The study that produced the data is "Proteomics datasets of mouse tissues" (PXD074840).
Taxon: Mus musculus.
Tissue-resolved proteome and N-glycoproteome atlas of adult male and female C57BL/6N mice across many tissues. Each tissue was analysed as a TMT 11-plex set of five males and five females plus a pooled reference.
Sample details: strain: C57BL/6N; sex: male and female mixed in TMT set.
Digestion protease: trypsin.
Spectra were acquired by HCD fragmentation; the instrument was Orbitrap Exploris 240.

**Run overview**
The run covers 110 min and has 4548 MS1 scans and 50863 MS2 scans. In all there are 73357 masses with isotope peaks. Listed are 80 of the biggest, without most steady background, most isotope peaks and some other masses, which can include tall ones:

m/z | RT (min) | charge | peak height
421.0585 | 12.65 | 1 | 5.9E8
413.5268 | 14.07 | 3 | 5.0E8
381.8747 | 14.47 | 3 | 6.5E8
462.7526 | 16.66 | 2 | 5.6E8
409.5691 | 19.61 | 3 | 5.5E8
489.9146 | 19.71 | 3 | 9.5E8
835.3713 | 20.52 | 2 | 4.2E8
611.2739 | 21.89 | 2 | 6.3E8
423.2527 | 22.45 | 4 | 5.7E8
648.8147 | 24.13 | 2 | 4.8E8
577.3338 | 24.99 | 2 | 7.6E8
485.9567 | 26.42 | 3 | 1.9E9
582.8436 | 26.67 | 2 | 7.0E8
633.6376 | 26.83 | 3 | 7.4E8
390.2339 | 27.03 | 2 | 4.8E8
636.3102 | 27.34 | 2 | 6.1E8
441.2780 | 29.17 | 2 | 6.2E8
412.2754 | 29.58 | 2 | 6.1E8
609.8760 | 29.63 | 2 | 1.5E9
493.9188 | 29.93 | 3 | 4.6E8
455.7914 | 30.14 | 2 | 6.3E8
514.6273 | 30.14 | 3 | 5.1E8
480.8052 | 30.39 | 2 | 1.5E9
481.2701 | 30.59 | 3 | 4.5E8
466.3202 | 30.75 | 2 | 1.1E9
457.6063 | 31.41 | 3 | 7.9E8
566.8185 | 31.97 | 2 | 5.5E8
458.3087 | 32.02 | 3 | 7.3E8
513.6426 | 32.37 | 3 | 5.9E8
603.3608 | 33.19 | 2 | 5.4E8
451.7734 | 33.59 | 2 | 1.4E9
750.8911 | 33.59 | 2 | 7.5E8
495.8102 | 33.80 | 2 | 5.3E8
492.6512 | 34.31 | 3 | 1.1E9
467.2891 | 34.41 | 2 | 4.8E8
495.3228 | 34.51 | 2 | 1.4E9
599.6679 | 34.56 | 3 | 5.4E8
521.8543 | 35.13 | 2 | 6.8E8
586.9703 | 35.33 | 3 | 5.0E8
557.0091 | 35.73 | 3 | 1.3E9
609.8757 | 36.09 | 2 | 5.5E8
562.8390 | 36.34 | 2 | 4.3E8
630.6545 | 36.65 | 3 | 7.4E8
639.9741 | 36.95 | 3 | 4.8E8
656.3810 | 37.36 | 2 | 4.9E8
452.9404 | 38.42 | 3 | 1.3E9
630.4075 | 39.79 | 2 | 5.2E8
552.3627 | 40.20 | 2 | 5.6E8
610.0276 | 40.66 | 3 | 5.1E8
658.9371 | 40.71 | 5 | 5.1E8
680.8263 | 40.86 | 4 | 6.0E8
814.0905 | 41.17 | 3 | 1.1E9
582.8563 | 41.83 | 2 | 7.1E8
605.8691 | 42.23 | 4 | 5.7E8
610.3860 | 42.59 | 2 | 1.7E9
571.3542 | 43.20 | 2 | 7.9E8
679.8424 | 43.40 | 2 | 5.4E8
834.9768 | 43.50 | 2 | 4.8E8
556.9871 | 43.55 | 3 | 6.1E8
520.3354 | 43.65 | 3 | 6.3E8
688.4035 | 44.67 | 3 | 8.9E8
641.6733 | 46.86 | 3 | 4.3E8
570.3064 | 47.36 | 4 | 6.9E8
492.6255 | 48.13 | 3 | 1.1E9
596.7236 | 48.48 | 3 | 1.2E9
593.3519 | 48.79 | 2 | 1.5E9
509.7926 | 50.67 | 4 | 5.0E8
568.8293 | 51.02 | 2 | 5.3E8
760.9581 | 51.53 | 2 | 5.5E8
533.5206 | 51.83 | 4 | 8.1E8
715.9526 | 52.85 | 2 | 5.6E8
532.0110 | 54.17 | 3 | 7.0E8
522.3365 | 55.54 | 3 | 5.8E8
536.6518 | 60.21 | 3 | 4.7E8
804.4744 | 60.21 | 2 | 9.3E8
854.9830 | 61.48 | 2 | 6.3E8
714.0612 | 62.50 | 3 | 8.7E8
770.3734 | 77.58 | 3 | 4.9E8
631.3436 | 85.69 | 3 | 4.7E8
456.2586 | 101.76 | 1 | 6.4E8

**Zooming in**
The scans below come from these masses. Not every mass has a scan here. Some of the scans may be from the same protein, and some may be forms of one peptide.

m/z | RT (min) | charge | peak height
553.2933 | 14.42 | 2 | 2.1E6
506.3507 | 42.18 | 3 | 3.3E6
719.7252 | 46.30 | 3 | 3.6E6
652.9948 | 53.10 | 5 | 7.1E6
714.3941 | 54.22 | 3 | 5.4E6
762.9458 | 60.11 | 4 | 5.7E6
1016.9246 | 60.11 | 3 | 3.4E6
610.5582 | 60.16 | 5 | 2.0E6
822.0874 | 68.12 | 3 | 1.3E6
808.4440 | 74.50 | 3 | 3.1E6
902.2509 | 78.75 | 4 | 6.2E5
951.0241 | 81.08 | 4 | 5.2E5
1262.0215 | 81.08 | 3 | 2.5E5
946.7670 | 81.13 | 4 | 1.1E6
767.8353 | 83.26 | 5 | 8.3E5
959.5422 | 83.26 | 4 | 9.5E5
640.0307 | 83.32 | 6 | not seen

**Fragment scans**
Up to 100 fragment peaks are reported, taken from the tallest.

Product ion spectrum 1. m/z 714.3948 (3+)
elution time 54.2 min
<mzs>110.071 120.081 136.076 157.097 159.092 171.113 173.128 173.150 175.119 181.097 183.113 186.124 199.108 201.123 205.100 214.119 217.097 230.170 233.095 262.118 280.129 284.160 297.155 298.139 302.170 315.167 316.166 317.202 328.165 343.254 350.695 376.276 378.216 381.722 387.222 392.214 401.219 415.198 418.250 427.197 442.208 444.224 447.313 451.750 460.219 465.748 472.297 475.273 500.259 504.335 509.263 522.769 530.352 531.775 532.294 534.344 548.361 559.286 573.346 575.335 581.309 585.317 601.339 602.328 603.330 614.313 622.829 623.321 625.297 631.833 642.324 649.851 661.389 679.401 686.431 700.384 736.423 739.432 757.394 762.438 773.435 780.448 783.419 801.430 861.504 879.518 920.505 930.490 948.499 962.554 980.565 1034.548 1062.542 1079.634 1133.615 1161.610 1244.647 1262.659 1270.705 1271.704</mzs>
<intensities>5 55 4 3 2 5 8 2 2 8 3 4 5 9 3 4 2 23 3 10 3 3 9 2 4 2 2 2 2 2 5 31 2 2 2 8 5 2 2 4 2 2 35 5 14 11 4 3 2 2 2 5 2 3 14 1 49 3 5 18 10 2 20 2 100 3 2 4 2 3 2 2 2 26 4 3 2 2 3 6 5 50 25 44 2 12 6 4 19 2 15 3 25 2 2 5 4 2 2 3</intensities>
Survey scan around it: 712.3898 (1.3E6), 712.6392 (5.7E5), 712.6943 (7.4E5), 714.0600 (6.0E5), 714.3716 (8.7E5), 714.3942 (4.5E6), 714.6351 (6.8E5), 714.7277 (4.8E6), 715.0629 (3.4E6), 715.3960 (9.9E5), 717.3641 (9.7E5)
Ranked matches:
1. (tmt)-STGGAPTFNVTVTMTAK(tmt) | 0.99
Protein: Profilin-1 (Pfn1, P62962)
Annotation: 376.276 [y1], 447.313 [y2], 548.361 [y3], 679.401 [y4], 780.448 [y5], 879.518 [y6], 980.565 [y7], 1079.634 [y8], 317.202 [b1], 418.250 [b2], 475.273 [b3], 532.294 [b4], 603.330 [b5], 700.384 [b6], 801.430 [b7], 948.499 [b8], 1062.542 [b9], 1161.610 [b10], 1262.659 [b11], 530.352 [y3-H2O], 661.389 [y4-H2O], 762.438 [y5-H2O], 381.722 [y5-H2O++], 861.504 [y6-H2O], 962.554 [y7-H2O], 585.317 [b5-H2O], 783.419 [b7-H2O], 930.490 [b8-H2O], 1244.647 [b11-H2O], 575.335 [a5], 773.435 [a7], 920.505 [a8], 1034.548 [a9], 1133.615 [a10], 171.113 [int. PT-CO], 173.128 [int. VT-CO], 181.097 [int. PT-H2O], 183.113 [int. VT-H2O], 186.124 [int. NV-CO], 199.108 [int. PT], 201.123 [int. VT], 205.100 [int. TM-CO], 214.119 [int. NV], 233.095 [int. TM], 262.118 [int. FN], 284.160 [int. TVT-H2O], 297.155 [int. NVT-H2O], 302.170 [int. TVT], 315.167 [int. NVT], 460.219 [int. PTFN], 559.286 [int. PTFNV], 120.081 [Imm-F], 230.170 [tag ion]

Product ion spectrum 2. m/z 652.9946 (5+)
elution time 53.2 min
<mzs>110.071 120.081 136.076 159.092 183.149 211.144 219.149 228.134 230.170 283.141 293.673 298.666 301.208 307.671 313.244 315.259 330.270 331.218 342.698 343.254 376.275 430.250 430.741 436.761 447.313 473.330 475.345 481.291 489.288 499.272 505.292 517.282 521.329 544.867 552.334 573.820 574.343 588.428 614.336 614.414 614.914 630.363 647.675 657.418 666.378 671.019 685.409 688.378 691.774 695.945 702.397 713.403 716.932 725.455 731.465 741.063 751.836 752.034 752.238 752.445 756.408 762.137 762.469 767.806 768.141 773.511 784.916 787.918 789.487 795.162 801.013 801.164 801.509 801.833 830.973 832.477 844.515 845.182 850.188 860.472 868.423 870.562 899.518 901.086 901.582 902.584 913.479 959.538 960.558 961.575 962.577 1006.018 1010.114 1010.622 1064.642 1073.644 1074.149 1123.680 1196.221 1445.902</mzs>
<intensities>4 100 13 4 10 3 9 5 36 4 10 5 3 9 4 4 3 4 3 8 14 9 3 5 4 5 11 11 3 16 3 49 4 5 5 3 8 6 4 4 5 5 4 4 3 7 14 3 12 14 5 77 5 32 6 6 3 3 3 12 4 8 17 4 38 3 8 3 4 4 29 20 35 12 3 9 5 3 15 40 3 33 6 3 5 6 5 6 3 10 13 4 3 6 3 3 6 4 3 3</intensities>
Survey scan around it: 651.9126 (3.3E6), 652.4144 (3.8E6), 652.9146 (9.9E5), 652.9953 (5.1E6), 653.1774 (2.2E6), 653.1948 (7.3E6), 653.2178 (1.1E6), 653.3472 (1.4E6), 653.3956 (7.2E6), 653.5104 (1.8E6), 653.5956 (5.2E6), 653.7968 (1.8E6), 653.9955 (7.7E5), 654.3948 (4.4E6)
Ranked matches:
1. (tmt)-AESPVFVQTDK(tmt)PIYK(tmt)PGQIVK(tmt) | 0.99
Protein: Pregnancy zone protein (Pzp, Q61838)
Annotation: 376.275 [y1], 475.345 [y2], 588.428 [y3], 773.511 [y5], 870.562 [y6], 614.414 [y7++], 695.945 [y8++], 801.013 [y10++], 691.774 [y12+++], 725.455 [y13+++], 768.141 [y14+++], 801.164 [y15+++], 850.188 [y16+++], 301.208 [b1], 430.250 [b2], 517.282 [b3], 614.336 [b4], 713.403 [b5], 860.472 [b6], 959.538 [b7], 830.973 [b11++], 499.272 [b3-H2O], 489.288 [a3], 685.409 [a5], 832.477 [a6], 183.149 [int. PI-CO], 211.144 [int. PI], 228.134 [int. VQ], 283.141 [int. PGQ], 521.329 [int. YK(tmt)], 574.343 [int. TDK(tmt)], 702.397 [int. QTDK(tmt)], 731.465 [int. K(tmt)PIY], 120.081 [Imm-F], 136.076 [Imm-Y], 230.170 [tag ion], 614.914 [y7++ isotope], 801.509 [y10++ isotope]

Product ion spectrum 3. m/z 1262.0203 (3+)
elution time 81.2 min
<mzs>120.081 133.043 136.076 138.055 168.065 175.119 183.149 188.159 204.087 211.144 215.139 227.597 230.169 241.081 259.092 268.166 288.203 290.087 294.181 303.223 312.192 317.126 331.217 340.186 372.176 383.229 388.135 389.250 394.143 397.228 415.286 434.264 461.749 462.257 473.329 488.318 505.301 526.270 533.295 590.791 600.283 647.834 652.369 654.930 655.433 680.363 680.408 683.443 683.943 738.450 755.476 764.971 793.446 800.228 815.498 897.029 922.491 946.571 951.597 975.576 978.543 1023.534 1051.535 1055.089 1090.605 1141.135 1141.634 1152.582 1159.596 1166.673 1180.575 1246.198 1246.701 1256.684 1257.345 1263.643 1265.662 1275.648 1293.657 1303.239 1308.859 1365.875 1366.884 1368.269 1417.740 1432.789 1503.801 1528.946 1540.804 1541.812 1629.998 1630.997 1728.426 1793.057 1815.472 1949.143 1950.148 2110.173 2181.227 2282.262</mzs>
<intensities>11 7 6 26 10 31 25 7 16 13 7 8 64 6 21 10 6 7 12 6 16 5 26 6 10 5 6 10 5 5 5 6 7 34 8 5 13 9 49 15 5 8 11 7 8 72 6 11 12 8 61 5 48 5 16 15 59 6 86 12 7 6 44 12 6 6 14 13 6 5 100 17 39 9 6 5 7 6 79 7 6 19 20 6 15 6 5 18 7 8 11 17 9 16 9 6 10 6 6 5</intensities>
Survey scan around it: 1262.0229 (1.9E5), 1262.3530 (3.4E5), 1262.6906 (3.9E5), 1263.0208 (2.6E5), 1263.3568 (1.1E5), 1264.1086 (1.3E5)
Ranked matches:
1. (tmt)-TMAFLEEELPITAC(cam)GVYTYGK(tmt)PVPGLVTLR | 0.99
Protein: Pregnancy zone protein (Pzp, Q61838)
Annotation: 175.119 [y1], 288.203 [y2], 389.250 [y3], 488.318 [y4], 755.476 [y7], 951.597 [y9], 1308.859 [y10], 654.930 [y10++], 1365.875 [y11], 683.443 [y11++], 1528.946 [y12], 764.971 [y12++], 1629.998 [y13], 815.498 [y13++], 1793.057 [y14], 897.029 [y14++], 946.571 [y15++], 1949.143 [y16], 1055.089 [y17++], 1090.605 [y18++], 1141.135 [y19++], 1246.198 [y21++], 331.217 [b1], 462.257 [b2], 533.295 [b3], 680.363 [b4], 793.446 [b5], 922.491 [b6], 1051.535 [b7], 1180.575 [b8], 1293.657 [b9], 1503.801 [b11], 738.450 [y7-NH3], 1275.648 [b9-H2O], 303.223 [a1], 434.264 [a2], 505.301 [a3], 652.369 [a4], 1023.534 [a7], 1152.582 [a8], 1265.662 [a9], 183.149 [int. LP-CO], 211.144 [int. LP], 215.139 [int. IT], 241.081 [int. EE-H2O], 259.092 [int. EE], 268.166 [int. PGL], 294.181 [int. PVP], 312.192 [int. PIT], 317.126 [int. C(cam)GV], 340.186 [int. ELP], 372.176 [int. LEE], 383.229 [int. PITA], 388.135 [int. EEE], 415.286 [int. GK(tmt)], 600.283 [int. PITAC(cam)G], 120.081 [Imm-F], 133.043 [Imm-C(cam)], 136.076 [Imm-Y], 230.169 [tag ion], 655.433 [y10++ isotope], 683.943 [y11++ isotope], 1141.634 [y19++ isotope], 1246.701 [y21++ isotope], 1366.884 [y11 isotope], 1630.997 [y13 isotope], 1950.148 [y16 isotope]

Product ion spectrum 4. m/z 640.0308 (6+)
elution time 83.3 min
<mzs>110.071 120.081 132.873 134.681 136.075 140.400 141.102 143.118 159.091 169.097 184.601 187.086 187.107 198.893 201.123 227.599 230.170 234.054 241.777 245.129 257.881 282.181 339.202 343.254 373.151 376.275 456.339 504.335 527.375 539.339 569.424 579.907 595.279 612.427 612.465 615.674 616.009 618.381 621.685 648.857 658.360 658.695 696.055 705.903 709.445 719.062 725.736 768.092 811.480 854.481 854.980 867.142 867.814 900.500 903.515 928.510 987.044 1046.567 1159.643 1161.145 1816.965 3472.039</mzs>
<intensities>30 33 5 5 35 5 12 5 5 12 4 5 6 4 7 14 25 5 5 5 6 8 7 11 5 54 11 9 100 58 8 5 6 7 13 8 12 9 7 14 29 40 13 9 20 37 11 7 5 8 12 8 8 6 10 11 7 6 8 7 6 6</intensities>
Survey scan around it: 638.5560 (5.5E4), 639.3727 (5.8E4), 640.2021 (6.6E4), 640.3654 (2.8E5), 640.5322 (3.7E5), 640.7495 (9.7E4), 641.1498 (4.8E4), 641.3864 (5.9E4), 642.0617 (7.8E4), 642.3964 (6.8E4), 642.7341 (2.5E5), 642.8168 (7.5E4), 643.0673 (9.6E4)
Ranked matches:
1. (tmt)-IFQWQNIHLAGGLHQLSFPLSVEPALGIYK(tmt) | 0.90
Protein: Pregnancy zone protein (Pzp, Q61838)
Annotation: 376.275 [y1], 539.339 [y2], 709.445 [y4], 343.254 [b1], 618.381 [b3], 1046.567 [b6], 1159.643 [b7], 648.857 [b8++], 854.481 [b13++], 615.674 [b14+++], 987.044 [b15++], 658.360 [b15+++], 696.055 [b16+++], 141.102 [int. PA-CO], 169.097 [int. PA], 187.107 [int. SV], 201.123 [int. LS], 245.129 [int. FP], 282.181 [int. PAL], 339.202 [int. PALG], 110.071 [Imm-H], 120.081 [Imm-F], 136.075 [Imm-Y], 159.091 [Imm-W], 230.170 [tag ion], 616.009 [b14+++ isotope], 658.695 [b15+++ isotope], 854.980 [b13++ isotope]

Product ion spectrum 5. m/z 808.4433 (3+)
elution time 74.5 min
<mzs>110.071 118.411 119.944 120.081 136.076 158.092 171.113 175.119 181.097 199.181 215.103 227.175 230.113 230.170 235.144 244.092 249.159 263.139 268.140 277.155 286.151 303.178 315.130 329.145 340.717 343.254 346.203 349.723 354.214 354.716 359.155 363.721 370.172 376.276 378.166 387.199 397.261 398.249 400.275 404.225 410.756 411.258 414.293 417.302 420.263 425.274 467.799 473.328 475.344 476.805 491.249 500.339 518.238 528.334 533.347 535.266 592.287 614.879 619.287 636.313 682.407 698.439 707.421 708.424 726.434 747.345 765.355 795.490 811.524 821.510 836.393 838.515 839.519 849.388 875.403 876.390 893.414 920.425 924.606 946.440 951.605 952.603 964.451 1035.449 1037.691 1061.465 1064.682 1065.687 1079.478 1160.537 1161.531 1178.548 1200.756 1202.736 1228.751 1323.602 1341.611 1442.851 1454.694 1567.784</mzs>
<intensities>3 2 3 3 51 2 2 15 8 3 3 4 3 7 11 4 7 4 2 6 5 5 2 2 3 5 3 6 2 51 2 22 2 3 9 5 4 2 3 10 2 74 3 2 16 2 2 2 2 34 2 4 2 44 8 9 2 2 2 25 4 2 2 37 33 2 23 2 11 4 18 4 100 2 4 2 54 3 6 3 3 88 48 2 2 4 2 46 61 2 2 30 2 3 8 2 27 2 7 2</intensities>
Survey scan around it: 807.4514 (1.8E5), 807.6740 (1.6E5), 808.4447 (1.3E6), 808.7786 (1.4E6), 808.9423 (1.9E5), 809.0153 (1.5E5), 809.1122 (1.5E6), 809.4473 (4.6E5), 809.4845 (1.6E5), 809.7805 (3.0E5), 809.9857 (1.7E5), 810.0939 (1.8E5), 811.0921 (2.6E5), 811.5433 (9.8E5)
Ranked matches: no reliable match

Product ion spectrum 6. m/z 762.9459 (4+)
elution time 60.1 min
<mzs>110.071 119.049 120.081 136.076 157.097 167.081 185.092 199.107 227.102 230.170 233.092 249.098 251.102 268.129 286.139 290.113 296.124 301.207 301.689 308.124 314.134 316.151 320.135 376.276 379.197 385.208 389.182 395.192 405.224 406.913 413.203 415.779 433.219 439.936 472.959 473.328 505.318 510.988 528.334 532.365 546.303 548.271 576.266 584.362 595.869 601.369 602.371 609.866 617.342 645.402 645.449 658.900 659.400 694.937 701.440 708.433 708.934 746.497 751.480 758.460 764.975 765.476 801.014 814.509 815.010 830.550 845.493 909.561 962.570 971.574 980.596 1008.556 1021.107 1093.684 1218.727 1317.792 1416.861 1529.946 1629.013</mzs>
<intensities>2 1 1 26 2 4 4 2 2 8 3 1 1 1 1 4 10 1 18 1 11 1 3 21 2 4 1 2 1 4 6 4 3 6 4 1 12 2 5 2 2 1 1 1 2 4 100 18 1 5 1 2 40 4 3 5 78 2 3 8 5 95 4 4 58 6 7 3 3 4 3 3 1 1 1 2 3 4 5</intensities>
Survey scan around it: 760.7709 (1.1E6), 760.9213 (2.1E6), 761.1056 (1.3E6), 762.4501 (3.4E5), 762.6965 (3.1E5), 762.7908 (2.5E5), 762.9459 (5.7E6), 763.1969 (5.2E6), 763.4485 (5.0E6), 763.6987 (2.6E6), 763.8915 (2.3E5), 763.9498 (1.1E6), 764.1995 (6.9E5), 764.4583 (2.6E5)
Ranked matches:
1. (tmt)-ATAK(tmt)PQYVVLVPSEVYSGVPEK(tmt) | 0.99
Protein: Pregnancy zone protein (Pzp, Q61838)
Annotation: 376.276 [y1], 505.318 [y2], 602.371 [y3], 301.689 [y3++], 701.440 [y4], 758.460 [y5], 845.493 [y6], 1008.556 [y7], 301.207 [b1], 830.550 [b4], 415.779 [b4++], 528.334 [b6++], 1218.727 [b7], 609.866 [b7++], 1317.792 [b8], 659.400 [b8++], 1416.861 [b9], 708.934 [b9++], 1529.946 [b10], 765.476 [b10++], 1629.013 [b11], 815.010 [b11++], 971.574 [b14++], 1021.107 [b15++], 584.362 [y3-H2O], 962.570 [b14-H2O++], 157.097 [int. GV], 167.081 [int. PS-H2O], 185.092 [int. PS], 199.107 [int. PE-CO], 227.102 [int. PE], 233.092 [int. YS-H2O], 251.102 [int. YS], 290.113 [int. YSG-H2O], 296.124 [int. PSE-H2O], 308.124 [int. YSG], 314.134 [int. PSE], 316.151 [int. SEV], 389.182 [int. PQY], 413.203 [int. VPSE], 576.266 [int. PSEVY], 136.076 [Imm-Y], 230.170 [tag ion]

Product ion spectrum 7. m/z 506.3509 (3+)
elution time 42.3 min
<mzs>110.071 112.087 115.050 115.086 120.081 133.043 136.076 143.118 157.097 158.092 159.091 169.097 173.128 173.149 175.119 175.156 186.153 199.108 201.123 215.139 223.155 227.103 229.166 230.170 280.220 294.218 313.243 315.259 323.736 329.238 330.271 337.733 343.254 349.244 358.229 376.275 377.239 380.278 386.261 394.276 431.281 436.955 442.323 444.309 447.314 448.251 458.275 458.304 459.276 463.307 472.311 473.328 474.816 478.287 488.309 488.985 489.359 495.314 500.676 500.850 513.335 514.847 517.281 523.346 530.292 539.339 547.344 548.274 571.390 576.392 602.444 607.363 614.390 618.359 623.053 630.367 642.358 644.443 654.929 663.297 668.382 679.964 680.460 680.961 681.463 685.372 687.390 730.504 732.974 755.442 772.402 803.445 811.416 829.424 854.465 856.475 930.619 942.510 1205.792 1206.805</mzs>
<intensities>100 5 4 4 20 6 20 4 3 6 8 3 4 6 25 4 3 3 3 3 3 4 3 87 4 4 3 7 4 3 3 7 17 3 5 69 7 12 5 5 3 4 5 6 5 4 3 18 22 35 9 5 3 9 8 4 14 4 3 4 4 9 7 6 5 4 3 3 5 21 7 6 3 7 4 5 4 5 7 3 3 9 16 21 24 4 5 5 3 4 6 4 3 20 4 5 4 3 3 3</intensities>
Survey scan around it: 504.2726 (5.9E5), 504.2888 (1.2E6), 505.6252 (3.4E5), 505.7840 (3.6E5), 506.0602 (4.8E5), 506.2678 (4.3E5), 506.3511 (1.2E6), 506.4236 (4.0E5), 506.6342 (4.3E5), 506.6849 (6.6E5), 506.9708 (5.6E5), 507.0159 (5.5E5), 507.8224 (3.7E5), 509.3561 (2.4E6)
Ranked matches:
1. (tmt)-K(tmt)SIQIIK(tmt) | 0.99
Protein: Pregnancy zone protein (Pzp, Q61838) (or a close relative)
Annotation: 376.275 [y1], 489.359 [y2], 602.444 [y3], 730.504 [y4], 930.619 [y6], 294.218 [b1++], 337.733 [b2++], 394.276 [b3++], 458.304 [b4++], 514.847 [b5++], 571.390 [b6++], 500.676 [p-NH3+++], 230.170 [tag ion]

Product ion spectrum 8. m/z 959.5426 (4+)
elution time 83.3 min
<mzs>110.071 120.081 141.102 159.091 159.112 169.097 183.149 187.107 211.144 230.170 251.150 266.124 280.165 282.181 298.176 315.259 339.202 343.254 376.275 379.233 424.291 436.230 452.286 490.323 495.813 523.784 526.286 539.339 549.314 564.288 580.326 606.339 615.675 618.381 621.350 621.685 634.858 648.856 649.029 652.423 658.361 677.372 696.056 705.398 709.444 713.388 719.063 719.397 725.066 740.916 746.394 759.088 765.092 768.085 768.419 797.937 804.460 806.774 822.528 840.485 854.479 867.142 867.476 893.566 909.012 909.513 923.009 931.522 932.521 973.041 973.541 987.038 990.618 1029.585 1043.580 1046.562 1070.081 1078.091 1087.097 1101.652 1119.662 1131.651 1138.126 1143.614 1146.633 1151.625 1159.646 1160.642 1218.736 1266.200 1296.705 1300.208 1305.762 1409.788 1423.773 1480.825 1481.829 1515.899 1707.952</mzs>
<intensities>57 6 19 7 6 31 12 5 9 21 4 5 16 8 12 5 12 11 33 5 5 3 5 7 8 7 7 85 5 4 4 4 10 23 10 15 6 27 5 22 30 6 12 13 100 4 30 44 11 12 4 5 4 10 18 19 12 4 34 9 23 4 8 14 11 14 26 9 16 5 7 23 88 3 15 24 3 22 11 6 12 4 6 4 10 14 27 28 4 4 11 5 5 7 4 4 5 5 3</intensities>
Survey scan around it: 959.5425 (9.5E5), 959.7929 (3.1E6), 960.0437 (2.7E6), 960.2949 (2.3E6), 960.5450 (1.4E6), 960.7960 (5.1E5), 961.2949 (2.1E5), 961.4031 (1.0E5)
Same neutral mass as scan 4, in a different charge state and at about the same time. Recurring here: scan 4's b13++, b14+++, b15++, b15+++, b16+++, y1, y2 and y4.
Ranked matches:
1. (tmt)-IFQWQNIHLAGGLHQLSFPLSVEPALGIYK(tmt) | 0.99
Protein: Pregnancy zone protein (Pzp, Q61838)
Annotation: 376.275 [y1], 539.339 [y2], 652.423 [y3], 709.444 [y4], 822.528 [y5], 893.566 [y6], 990.618 [y7], 495.813 [y7++], 1119.662 [y8], 1218.736 [y9], 1305.762 [y10], 1515.899 [y12], 343.254 [b1], 490.323 [b2], 618.381 [b3], 804.460 [b4], 932.521 [b5], 1046.562 [b6], 1159.646 [b7], 1296.705 [b8], 648.856 [b8++], 1409.788 [b9], 705.398 [b9++], 1480.825 [b10], 740.916 [b10++], 797.937 [b12++], 1707.952 [b13], 854.479 [b13++], 923.009 [b14++], 615.675 [b14+++], 987.038 [b15++], 658.361 [b15+++], 1043.580 [b16++], 696.056 [b16+++], 1087.097 [b17++], 725.066 [b17+++], 1101.652 [y8-H2O], 1078.091 [b17-H2O++], 1151.625 [b18-H2O++], 1300.208 [b21-H2O++], 315.259 [a1], 1131.651 [a7], 141.102 [int. PA-CO], 159.112 [int. SV-CO], 169.097 [int. PA], 183.149 [int. PL-CO], 187.107 [int. SV], 211.144 [int. PL], 251.150 [int. IH], 266.124 [int. HQ], 280.165 [int. PLS-H2O], 282.181 [int. PAL], 298.176 [int. PLS], 339.202 [int. PALG], 436.230 [int. GLHQ], 452.286 [int. PALGI], 526.286 [int. PLSVE], 110.071 [Imm-H], 120.081 [Imm-F], 159.091 [Imm-W], 230.170 [tag ion], 1160.642 [b7 isotope], 1481.829 [b10 isotope]

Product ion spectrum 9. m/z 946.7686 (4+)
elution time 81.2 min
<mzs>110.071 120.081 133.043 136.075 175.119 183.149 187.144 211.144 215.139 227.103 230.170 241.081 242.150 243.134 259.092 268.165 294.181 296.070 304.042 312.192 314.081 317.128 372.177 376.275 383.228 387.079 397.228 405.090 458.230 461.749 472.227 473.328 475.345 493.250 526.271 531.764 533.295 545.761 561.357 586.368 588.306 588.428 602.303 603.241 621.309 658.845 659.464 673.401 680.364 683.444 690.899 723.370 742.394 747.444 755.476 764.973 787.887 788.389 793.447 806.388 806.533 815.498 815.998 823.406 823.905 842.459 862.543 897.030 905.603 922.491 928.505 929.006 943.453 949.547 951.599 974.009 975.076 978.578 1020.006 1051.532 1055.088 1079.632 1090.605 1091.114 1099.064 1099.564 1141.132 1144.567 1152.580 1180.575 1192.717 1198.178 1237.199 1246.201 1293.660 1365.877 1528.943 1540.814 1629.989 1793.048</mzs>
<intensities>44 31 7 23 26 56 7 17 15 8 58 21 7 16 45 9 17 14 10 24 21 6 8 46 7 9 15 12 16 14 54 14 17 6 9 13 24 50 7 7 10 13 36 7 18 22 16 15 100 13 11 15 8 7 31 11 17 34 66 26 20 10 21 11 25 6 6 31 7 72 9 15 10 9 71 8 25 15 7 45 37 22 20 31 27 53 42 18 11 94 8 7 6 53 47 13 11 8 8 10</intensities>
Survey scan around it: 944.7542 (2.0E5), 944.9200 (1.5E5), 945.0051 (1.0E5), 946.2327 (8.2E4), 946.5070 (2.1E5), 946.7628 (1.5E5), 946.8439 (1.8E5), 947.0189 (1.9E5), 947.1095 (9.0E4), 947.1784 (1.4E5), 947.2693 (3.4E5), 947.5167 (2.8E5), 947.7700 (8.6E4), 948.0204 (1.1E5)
The same neutral mass as scan 3, in a different charge state and at about the same time. Shared peaks include that scan's y13, y13++, y14, y14++, y17++, y18++, y19++ and y21++.
Ranked matches:
1. (tmt)-TMAFLEEELPITAC(cam)GVYTYGK(tmt)PVPGLVTLR | 0.99
Protein: Pregnancy zone protein (Pzp, Q61838)
Annotation: 175.119 [y1], 755.476 [y7], 951.599 [y9], 1365.877 [y11], 683.444 [y11++], 1528.943 [y12], 764.973 [y12++], 1629.989 [y13], 815.498 [y13++], 1793.048 [y14], 897.030 [y14++], 975.076 [y16++], 1055.088 [y17++], 1090.605 [y18++], 1141.132 [y19++], 1246.201 [y21++], 533.295 [b3], 680.364 [b4], 793.447 [b5], 922.491 [b6], 1051.532 [b7], 1180.575 [b8], 1293.660 [b9], 1237.199 [y21-H2O++], 1152.580 [a8], 183.149 [int. LP-CO], 187.144 [int. IT-CO], 211.144 [int. LP], 215.139 [int. IT], 241.081 [int. EE-H2O], 243.134 [int. LE], 259.092 [int. EE], 268.165 [int. PGL], 294.181 [int. PVP], 312.192 [int. PIT], 317.128 [int. C(cam)GV], 372.177 [int. LEE], 383.228 [int. PITA], 120.081 [Imm-F], 133.043 [Imm-C(cam)], 136.075 [Imm-Y], 230.170 [tag ion], 1091.114 [y18++ isotope]

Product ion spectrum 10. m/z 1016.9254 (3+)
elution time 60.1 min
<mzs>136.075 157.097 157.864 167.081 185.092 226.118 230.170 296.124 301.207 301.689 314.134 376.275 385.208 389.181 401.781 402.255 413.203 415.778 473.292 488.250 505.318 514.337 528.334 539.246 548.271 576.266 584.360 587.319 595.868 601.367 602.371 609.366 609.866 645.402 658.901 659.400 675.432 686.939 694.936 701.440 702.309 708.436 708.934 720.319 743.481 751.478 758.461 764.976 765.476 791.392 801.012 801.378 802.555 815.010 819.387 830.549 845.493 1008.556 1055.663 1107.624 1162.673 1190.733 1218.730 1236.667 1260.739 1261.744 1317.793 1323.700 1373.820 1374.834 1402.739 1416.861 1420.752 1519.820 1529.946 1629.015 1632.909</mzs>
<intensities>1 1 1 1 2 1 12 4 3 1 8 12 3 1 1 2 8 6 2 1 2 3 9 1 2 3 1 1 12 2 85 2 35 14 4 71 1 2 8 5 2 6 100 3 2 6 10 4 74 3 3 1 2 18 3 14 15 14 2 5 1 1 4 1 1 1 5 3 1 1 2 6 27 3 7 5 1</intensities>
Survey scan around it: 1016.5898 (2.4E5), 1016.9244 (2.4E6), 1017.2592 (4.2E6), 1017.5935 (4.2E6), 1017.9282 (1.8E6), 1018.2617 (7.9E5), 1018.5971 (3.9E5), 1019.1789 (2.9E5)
The same neutral mass as scan 6, at another charge and at about the same time. Recurring here: that scan's y1, y2, y3, y3++, y4, y5, y6 and y7.
Ranked matches:
1. (tmt)-ATAK(tmt)PQYVVLVPSEVYSGVPEK(tmt) | 0.99
Protein: Pregnancy zone protein (Pzp, Q61838)
Annotation: 376.275 [y1], 505.318 [y2], 602.371 [y3], 301.689 [y3++], 701.440 [y4], 758.461 [y5], 845.493 [y6], 1008.556 [y7], 1107.624 [y8], 1236.667 [y9], 1323.700 [y10], 1420.752 [y11], 1519.820 [y12], 1632.909 [y13], 301.207 [b1], 402.255 [b2], 473.292 [b3], 830.549 [b4], 415.778 [b4++], 1055.663 [b6], 528.334 [b6++], 1218.730 [b7], 609.866 [b7++], 1317.793 [b8], 659.400 [b8++], 1416.861 [b9], 708.934 [b9++], 1529.946 [b10], 765.476 [b10++], 1629.015 [b11], 815.010 [b11++], 584.360 [y3-H2O], 1402.739 [y11-H2O], 802.555 [a4], 1190.733 [a7], 157.097 [int. GV], 167.081 [int. PS-H2O], 185.092 [int. PS], 226.118 [int. PQ], 296.124 [int. PSE-H2O], 314.134 [int. PSE], 389.181 [int. PQY], 413.203 [int. VPSE], 488.250 [int. PQYV], 576.266 [int. PSEVY], 587.319 [int. PQYVV], 136.075 [Imm-Y], 230.170 [tag ion]

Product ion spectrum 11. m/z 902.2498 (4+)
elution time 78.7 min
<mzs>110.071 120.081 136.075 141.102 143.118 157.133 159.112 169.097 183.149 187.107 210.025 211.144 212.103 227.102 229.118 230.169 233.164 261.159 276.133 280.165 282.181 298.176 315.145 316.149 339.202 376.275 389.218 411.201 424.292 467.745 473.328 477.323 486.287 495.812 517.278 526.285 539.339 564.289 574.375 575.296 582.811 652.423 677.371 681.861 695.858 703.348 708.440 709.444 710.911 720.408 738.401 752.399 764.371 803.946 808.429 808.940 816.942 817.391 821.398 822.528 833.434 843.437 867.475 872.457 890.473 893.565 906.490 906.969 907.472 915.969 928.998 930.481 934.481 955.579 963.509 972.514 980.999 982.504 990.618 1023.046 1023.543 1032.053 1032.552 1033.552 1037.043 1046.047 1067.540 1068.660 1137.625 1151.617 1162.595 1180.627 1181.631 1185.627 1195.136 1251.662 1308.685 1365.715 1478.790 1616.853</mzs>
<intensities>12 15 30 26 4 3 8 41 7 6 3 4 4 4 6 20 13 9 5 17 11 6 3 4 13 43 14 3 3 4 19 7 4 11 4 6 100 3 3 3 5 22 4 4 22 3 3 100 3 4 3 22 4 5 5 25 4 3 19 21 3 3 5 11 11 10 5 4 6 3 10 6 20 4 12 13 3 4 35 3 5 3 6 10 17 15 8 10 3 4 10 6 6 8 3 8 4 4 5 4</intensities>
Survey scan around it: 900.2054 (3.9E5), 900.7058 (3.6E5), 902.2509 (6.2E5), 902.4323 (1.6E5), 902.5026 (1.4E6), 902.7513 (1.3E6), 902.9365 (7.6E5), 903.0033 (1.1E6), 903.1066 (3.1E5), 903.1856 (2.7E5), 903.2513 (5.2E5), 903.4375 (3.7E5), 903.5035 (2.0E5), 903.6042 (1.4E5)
Against scan 4, this peptide measures about 229.17 Da lighter. The peaks in common include scan 4's y1, y2 and y4. Moved by the same mass, divided by the ion's charge: that scan's b3 to 389.218, b6 to 817.391, b7 to 930.481, b15++ to 872.457.
Ranked matches:
1. IFQWQNIHLAGGLHQLSFPLSVEPALGIYK(tmt) | 0.99
Protein: Pregnancy zone protein (Pzp, Q61838)
Annotation: 376.275 [y1], 539.339 [y2], 652.423 [y3], 709.444 [y4], 822.528 [y5], 893.565 [y6], 990.618 [y7], 495.812 [y7++], 261.159 [b2], 389.218 [b3], 575.296 [b4], 817.391 [b6], 930.481 [b7], 1067.540 [b8], 1180.627 [b9], 1251.662 [b10], 1308.685 [b11], 1365.715 [b12], 1478.790 [b13], 808.429 [b14++], 872.457 [b15++], 928.998 [b16++], 972.514 [b17++], 1046.047 [b18++], 963.509 [b17-H2O++], 1037.043 [b18-H2O++], 1185.627 [b21-H2O++], 233.164 [a2], 141.102 [int. PA-CO], 159.112 [int. SV-CO], 169.097 [int. PA], 183.149 [int. PL-CO], 187.107 [int. SV], 211.144 [int. PL], 227.102 [int. EP], 229.118 [int. VE], 276.133 [int. FQ], 280.165 [int. PLS-H2O], 282.181 [int. PAL], 298.176 [int. PLS], 315.145 [int. QW], 316.149 [int. SVE], 339.202 [int. PALG], 526.285 [int. PLSVE], 110.071 [Imm-H], 120.081 [Imm-F], 136.075 [Imm-Y], 230.169 [tag ion], 1181.631 [b9 isotope]

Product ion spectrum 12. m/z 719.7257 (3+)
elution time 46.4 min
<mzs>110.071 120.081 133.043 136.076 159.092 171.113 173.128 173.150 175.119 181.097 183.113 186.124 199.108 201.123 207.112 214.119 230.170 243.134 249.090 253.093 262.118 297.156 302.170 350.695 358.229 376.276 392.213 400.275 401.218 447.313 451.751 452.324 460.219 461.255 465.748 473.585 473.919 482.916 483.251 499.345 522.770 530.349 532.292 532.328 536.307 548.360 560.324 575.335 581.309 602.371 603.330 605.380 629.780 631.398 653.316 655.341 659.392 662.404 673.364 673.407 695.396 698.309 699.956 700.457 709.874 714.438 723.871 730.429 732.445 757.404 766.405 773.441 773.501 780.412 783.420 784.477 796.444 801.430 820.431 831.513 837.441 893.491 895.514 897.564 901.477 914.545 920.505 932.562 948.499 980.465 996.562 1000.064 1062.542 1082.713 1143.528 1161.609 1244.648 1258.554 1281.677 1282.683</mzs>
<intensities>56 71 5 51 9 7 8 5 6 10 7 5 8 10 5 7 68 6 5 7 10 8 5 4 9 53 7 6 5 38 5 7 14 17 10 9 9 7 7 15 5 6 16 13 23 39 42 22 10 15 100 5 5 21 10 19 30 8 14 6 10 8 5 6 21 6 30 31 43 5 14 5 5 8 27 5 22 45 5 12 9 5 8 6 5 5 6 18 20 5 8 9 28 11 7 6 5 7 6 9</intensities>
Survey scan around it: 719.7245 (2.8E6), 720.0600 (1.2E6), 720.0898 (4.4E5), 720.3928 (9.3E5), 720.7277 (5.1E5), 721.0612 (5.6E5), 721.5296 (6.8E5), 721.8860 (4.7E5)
Relative to scan 1, the neutral mass is about 15.99 Da heavier. The peaks in common include scan 1's b5, b7, b8, b9, b10, y1, y2 and y3. Moved by the same mass: scan 1's y4 to 695.396, y5 to 796.444, y6 to 895.514, y7 to 996.562.
Ranked matches:
1. (tmt)-STGGAPTFNVTVTM(ox)TAK(tmt) | 0.99
Protein: Profilin-1 (Pfn1, P62962)
Annotation: 376.276 [y1], 447.313 [y2], 548.360 [y3], 695.396 [y4], 796.444 [y5], 895.514 [y6], 996.562 [y7], 532.292 [b4], 603.330 [b5], 801.430 [b7], 948.499 [b8], 1062.542 [b9], 1161.609 [b10], 530.349 [y3-H2O], 631.398 [y4-CH4SO], 732.445 [y5-CH4SO], 831.513 [y6-CH4SO], 932.562 [y7-CH4SO], 783.420 [b7-H2O], 1244.648 [b11-H2O], 575.335 [a5], 773.441 [a7], 920.505 [a8], 302.170 [int. TVT], 460.219 [int. PTFN], 120.081 [Imm-F], 230.170 [tag ion]
Probable co-eluting peptide: (tmt)-GSSVVAYEGQSWHDYC(cam)FHC(cam)K(tmt), 4+, precursor 719.59. Ions: 461.255 [b3], 536.307 [y2], 560.324 [b4], 659.392 [b5], 673.364 [y3], 730.429 [b6], 820.431 [y4], 893.491 [b7], 980.465 [y5], 1143.528 [y6], 1258.554 [y7]

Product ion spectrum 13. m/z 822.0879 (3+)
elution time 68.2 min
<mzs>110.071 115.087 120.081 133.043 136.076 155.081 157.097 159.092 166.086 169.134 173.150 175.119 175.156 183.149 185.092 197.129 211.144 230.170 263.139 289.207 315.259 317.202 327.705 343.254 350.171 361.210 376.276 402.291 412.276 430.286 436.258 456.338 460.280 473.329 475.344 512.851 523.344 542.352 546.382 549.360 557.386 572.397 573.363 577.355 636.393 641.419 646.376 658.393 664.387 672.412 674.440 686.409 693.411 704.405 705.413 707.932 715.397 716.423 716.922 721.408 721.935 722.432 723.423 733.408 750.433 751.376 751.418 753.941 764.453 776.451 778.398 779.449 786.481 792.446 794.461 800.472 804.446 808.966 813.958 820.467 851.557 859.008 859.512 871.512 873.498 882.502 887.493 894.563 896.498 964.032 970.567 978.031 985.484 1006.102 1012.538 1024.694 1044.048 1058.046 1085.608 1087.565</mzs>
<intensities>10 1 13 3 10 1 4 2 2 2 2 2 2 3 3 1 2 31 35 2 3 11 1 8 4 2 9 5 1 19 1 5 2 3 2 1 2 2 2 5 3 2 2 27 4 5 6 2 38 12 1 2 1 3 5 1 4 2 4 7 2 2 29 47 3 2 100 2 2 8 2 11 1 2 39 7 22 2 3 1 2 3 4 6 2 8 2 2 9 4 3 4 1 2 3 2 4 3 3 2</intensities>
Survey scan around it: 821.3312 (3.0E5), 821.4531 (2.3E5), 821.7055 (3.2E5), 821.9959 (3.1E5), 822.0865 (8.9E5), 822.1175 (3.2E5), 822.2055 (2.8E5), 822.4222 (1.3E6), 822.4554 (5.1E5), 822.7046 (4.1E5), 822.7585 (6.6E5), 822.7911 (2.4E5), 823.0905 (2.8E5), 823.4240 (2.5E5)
Ranked matches:
1. (tmt)-LLTDQAVDK(tmt)DSFYC(cam)SPF | 0.99
Protein: Pregnancy zone protein (Pzp, Q61838)
Annotation: 166.086 [y1], 263.139 [y2], 350.171 [y3], 343.254 [b1], 456.338 [b2], 557.386 [b3], 672.412 [b4], 800.472 [b5], 871.512 [b6], 1085.608 [b8], 721.935 [b9++], 779.449 [b10++], 896.498 [b12++], 978.031 [b13++], 1058.046 [b14++], 813.958 [b11-H2O++], 887.493 [b12-H2O++], 315.259 [a1], 120.081 [Imm-F], 133.043 [Imm-C(cam)], 136.076 [Imm-Y], 230.170 [tag ion], 722.432 [b9++ isotope]

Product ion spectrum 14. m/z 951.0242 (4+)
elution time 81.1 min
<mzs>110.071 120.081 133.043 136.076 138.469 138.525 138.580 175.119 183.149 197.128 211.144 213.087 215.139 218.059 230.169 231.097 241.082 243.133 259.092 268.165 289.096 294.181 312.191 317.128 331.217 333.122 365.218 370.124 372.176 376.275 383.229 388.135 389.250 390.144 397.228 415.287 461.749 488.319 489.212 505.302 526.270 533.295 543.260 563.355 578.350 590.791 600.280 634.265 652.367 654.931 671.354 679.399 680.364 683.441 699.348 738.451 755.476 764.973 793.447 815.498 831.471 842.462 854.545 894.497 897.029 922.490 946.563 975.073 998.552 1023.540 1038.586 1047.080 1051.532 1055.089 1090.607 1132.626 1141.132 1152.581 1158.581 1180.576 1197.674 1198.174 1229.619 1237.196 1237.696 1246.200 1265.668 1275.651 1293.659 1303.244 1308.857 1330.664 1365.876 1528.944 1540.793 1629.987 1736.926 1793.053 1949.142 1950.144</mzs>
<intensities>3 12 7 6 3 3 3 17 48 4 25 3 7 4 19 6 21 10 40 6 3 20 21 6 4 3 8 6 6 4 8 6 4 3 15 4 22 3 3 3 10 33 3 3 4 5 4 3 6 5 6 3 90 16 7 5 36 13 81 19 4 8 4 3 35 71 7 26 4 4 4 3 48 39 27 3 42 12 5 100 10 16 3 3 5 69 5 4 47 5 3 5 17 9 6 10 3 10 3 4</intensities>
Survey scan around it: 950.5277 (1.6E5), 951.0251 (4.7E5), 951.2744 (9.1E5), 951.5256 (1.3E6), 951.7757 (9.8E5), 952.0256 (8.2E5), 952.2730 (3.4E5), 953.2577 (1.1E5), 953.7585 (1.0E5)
Ranked matches:
1. (tmt)-TMAFLEEELP(ox)ITAC(cam)GVYTYGK(tmt)PVPGLVTLR as its M+1 isotope | 0.90
Protein: Pregnancy zone protein (Pzp, Q61838)
Annotation: 175.119 [y1], 389.250 [y3], 488.319 [y4], 755.476 [y7], 854.545 [y8], 1308.857 [y10], 654.931 [y10++], 1365.876 [y11], 683.441 [y11++], 1528.944 [y12], 764.973 [y12++], 1629.987 [y13], 815.498 [y13++], 1793.053 [y14], 897.029 [y14++], 946.563 [y15++], 1949.142 [y16], 975.073 [y16++], 1055.089 [y17++], 1090.607 [y18++], 1141.132 [y19++], 1197.674 [y20++], 331.217 [b1], 533.295 [b3], 680.364 [b4], 793.447 [b5], 922.490 [b6], 1051.532 [b7], 1180.576 [b8], 1293.659 [b9], 738.451 [y7-NH3], 1132.626 [y19-NH3++], 1275.651 [b9-H2O], 505.302 [a3], 652.367 [a4], 894.497 [a6], 1023.540 [a7], 1152.581 [a8], 1265.668 [a9], 197.128 [int. PV], 215.139 [int. IT], 218.059 [int. C(cam)G], 231.097 [int. EE-CO], 241.082 [int. EE-H2O], 243.133 [int. LE], 259.092 [int. EE], 268.165 [int. PGL], 289.096 [int. AC(cam)G], 294.181 [int. PVP], 317.128 [int. C(cam)GV], 333.122 [int. TAC(cam)], 370.124 [int. EEE-H2O], 372.176 [int. LEE], 388.135 [int. EEE], 390.144 [int. TAC(cam)G], 415.287 [int. GK(tmt)], 563.355 [int. PVPGLV], 578.350 [int. YGK(tmt)], 679.399 [int. TYGK(tmt)], 120.081 [Imm-F], 133.043 [Imm-C(cam)], 136.076 [Imm-Y], 230.169 [tag ion], 1198.174 [y20++ isotope], 1950.144 [y16 isotope]

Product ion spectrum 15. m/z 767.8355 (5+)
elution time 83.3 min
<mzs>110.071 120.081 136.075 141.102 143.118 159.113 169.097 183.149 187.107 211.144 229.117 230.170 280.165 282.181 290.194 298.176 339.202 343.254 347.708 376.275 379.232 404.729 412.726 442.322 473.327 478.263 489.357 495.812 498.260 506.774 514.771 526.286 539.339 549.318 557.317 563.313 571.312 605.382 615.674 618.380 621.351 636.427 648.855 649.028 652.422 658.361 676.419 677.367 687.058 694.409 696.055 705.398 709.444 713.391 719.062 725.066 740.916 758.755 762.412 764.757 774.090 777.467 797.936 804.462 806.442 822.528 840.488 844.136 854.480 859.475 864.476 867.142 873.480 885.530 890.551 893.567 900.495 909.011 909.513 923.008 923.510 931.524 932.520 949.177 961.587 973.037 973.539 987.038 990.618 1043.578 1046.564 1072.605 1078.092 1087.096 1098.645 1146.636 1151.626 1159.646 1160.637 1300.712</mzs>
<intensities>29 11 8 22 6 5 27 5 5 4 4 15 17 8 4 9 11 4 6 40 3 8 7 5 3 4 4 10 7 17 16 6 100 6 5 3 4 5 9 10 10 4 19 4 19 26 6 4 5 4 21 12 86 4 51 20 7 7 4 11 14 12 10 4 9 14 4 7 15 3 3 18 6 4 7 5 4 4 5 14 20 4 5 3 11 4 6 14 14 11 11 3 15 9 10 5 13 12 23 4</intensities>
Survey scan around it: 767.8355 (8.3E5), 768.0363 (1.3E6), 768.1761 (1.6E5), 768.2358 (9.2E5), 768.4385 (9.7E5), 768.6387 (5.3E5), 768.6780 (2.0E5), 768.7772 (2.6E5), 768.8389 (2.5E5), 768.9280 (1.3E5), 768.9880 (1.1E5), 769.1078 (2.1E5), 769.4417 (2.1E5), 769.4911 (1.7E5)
Same neutral mass as scan 4, in a different charge state and at about the same time. Recurring here: that scan's b13++, b14+++, b15++, b15+++, b16+++, y1, y2 and y4.
Ranked matches:
1. (tmt)-IFQWQNIHLAGGLHQLSFPLSVEPALGIYK(tmt) | 0.99
Protein: Pregnancy zone protein (Pzp, Q61838)
Annotation: 376.275 [y1], 539.339 [y2], 652.422 [y3], 709.444 [y4], 822.528 [y5], 893.567 [y6], 990.618 [y7], 495.812 [y7++], 343.254 [b1], 618.380 [b3], 804.462 [b4], 932.520 [b5], 1046.564 [b6], 1159.646 [b7], 648.855 [b8++], 705.398 [b9++], 740.916 [b10++], 797.936 [b12++], 854.480 [b13++], 923.008 [b14++], 615.674 [b14+++], 987.038 [b15++], 658.361 [b15+++], 1043.578 [b16++], 696.055 [b16+++], 1087.096 [b17++], 725.066 [b17+++], 1160.637 [b18++], 774.090 [b18+++], 806.442 [b19+++], 844.136 [b20+++], 949.177 [b23+++], 1078.092 [b17-H2O++], 1151.626 [b18-H2O++], 1300.712 [b21-NH3++], 141.102 [int. PA-CO], 159.113 [int. SV-CO], 169.097 [int. PA], 183.149 [int. PL-CO], 187.107 [int. SV], 211.144 [int. PL], 229.117 [int. VE], 280.165 [int. PLS-H2O], 282.181 [int. PAL], 298.176 [int. PLS], 339.202 [int. PALG], 526.286 [int. PLSVE], 110.071 [Imm-H], 120.081 [Imm-F], 136.075 [Imm-Y], 230.170 [tag ion], 923.510 [b14++ isotope]
Probable co-eluting peptide: (tmt)-VIHDNFGIVEGLM(ox)TTVHAITATQK(tmt), 4+, precursor 768.17. Ions: 442.322 [b2], 605.382 [y3], 676.419 [y4], 694.409 [b4], 777.467 [y5], 890.551 [y6], 961.587 [y7], 1098.645 [y8]

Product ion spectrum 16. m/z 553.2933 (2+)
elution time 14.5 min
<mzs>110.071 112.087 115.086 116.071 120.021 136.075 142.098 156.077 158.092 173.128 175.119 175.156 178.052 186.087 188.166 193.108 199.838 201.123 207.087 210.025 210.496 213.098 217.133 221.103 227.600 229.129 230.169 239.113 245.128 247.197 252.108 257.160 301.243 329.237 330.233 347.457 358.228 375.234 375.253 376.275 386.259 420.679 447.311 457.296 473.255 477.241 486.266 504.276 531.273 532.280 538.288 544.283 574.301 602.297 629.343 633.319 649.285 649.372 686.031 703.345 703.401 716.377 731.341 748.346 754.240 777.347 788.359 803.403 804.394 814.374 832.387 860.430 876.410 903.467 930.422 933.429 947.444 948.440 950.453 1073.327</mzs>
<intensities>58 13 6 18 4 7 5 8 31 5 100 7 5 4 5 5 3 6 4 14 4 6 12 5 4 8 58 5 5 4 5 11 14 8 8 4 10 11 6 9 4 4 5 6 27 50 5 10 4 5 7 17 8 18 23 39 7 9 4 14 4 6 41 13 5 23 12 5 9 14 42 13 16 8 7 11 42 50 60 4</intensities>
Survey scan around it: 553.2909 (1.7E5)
Ranked matches:
1. (tmt)-VGAGDSSGAR | 0.95
Protein: Very-long-chain (3R)-3-hydroxyacyl-CoA dehydratase 2 (Hacd2, Q9D3B1)
Annotation: 175.119 [y1], 477.241 [y5], 649.285 [y7], 777.347 [y9], 329.237 [b1], 386.259 [b2], 457.296 [b3], 629.343 [b5], 716.377 [b6], 803.403 [b7], 860.430 [b8], 158.092 [y1-NH3], 229.129 [y2-NH3], 301.243 [a1], 544.283 [p-H2O++], 186.087 [int. GAG], 112.087 [Imm-R-NH3], 230.169 [tag ion]
Probable co-eluting peptide: (tmt)-QDEETVR, 2+, precursor 553.29. Ions: 375.234 [y3], 473.255 [b2], 504.276 [y4], 602.297 [b3], 633.319 [y5], 731.341 [b4], 748.346 [y6], 832.387 [b5]

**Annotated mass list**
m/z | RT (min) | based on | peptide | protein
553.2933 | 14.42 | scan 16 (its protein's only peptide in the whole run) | (tmt)-VGAGDSSGAR | Hacd2 (rests on one peptide)
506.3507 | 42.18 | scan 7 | (tmt)-K(tmt)SIQIIK(tmt) | Pzp (or a close relative)
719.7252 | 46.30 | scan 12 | (tmt)-STGGAPTFNVTVTM(ox)TAK(tmt) | Pfn1
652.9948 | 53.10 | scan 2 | (tmt)-AESPVFVQTDK(tmt)PIYK(tmt)PGQIVK(tmt) | Pzp
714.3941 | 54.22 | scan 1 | (tmt)-STGGAPTFNVTVTMTAK(tmt) | Pfn1
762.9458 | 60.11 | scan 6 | (tmt)-ATAK(tmt)PQYVVLVPSEVYSGVPEK(tmt) | Pzp
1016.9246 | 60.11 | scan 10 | (tmt)-ATAK(tmt)PQYVVLVPSEVYSGVPEK(tmt) | Pzp
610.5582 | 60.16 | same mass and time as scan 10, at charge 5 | (tmt)-ATAK(tmt)PQYVVLVPSEVYSGVPEK(tmt) | Pzp
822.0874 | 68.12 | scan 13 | (tmt)-LLTDQAVDK(tmt)DSFYC(cam)SPF | Pzp
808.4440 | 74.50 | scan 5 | unassigned | -
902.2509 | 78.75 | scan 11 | IFQWQNIHLAGGLHQLSFPLSVEPALGIYK(tmt) | Pzp
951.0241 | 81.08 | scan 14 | (tmt)-TMAFLEEELP(ox)ITAC(cam)GVYTYGK(tmt)PVPGLVTLR as its M+1 isotope | Pzp
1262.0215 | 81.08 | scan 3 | (tmt)-TMAFLEEELPITAC(cam)GVYTYGK(tmt)PVPGLVTLR | Pzp
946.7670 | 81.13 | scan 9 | (tmt)-TMAFLEEELPITAC(cam)GVYTYGK(tmt)PVPGLVTLR | Pzp
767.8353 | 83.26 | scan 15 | (tmt)-IFQWQNIHLAGGLHQLSFPLSVEPALGIYK(tmt) | Pzp
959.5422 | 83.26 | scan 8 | (tmt)-IFQWQNIHLAGGLHQLSFPLSVEPALGIYK(tmt) | Pzp
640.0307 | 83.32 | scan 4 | (tmt)-IFQWQNIHLAGGLHQLSFPLSVEPALGIYK(tmt) | Pzp

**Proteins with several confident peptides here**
- Scans 2, 3, 4, 6, 7, 8, 9, 10, 11, 13, 14 and 15: 6 peptides of Pregnancy zone protein (Pzp, Q61838). These scans cover residues 25-46, 73-89, 116-143, 173-202 and 236-265 of its 1495 residues. 1 of the peptides could also come from a close relative.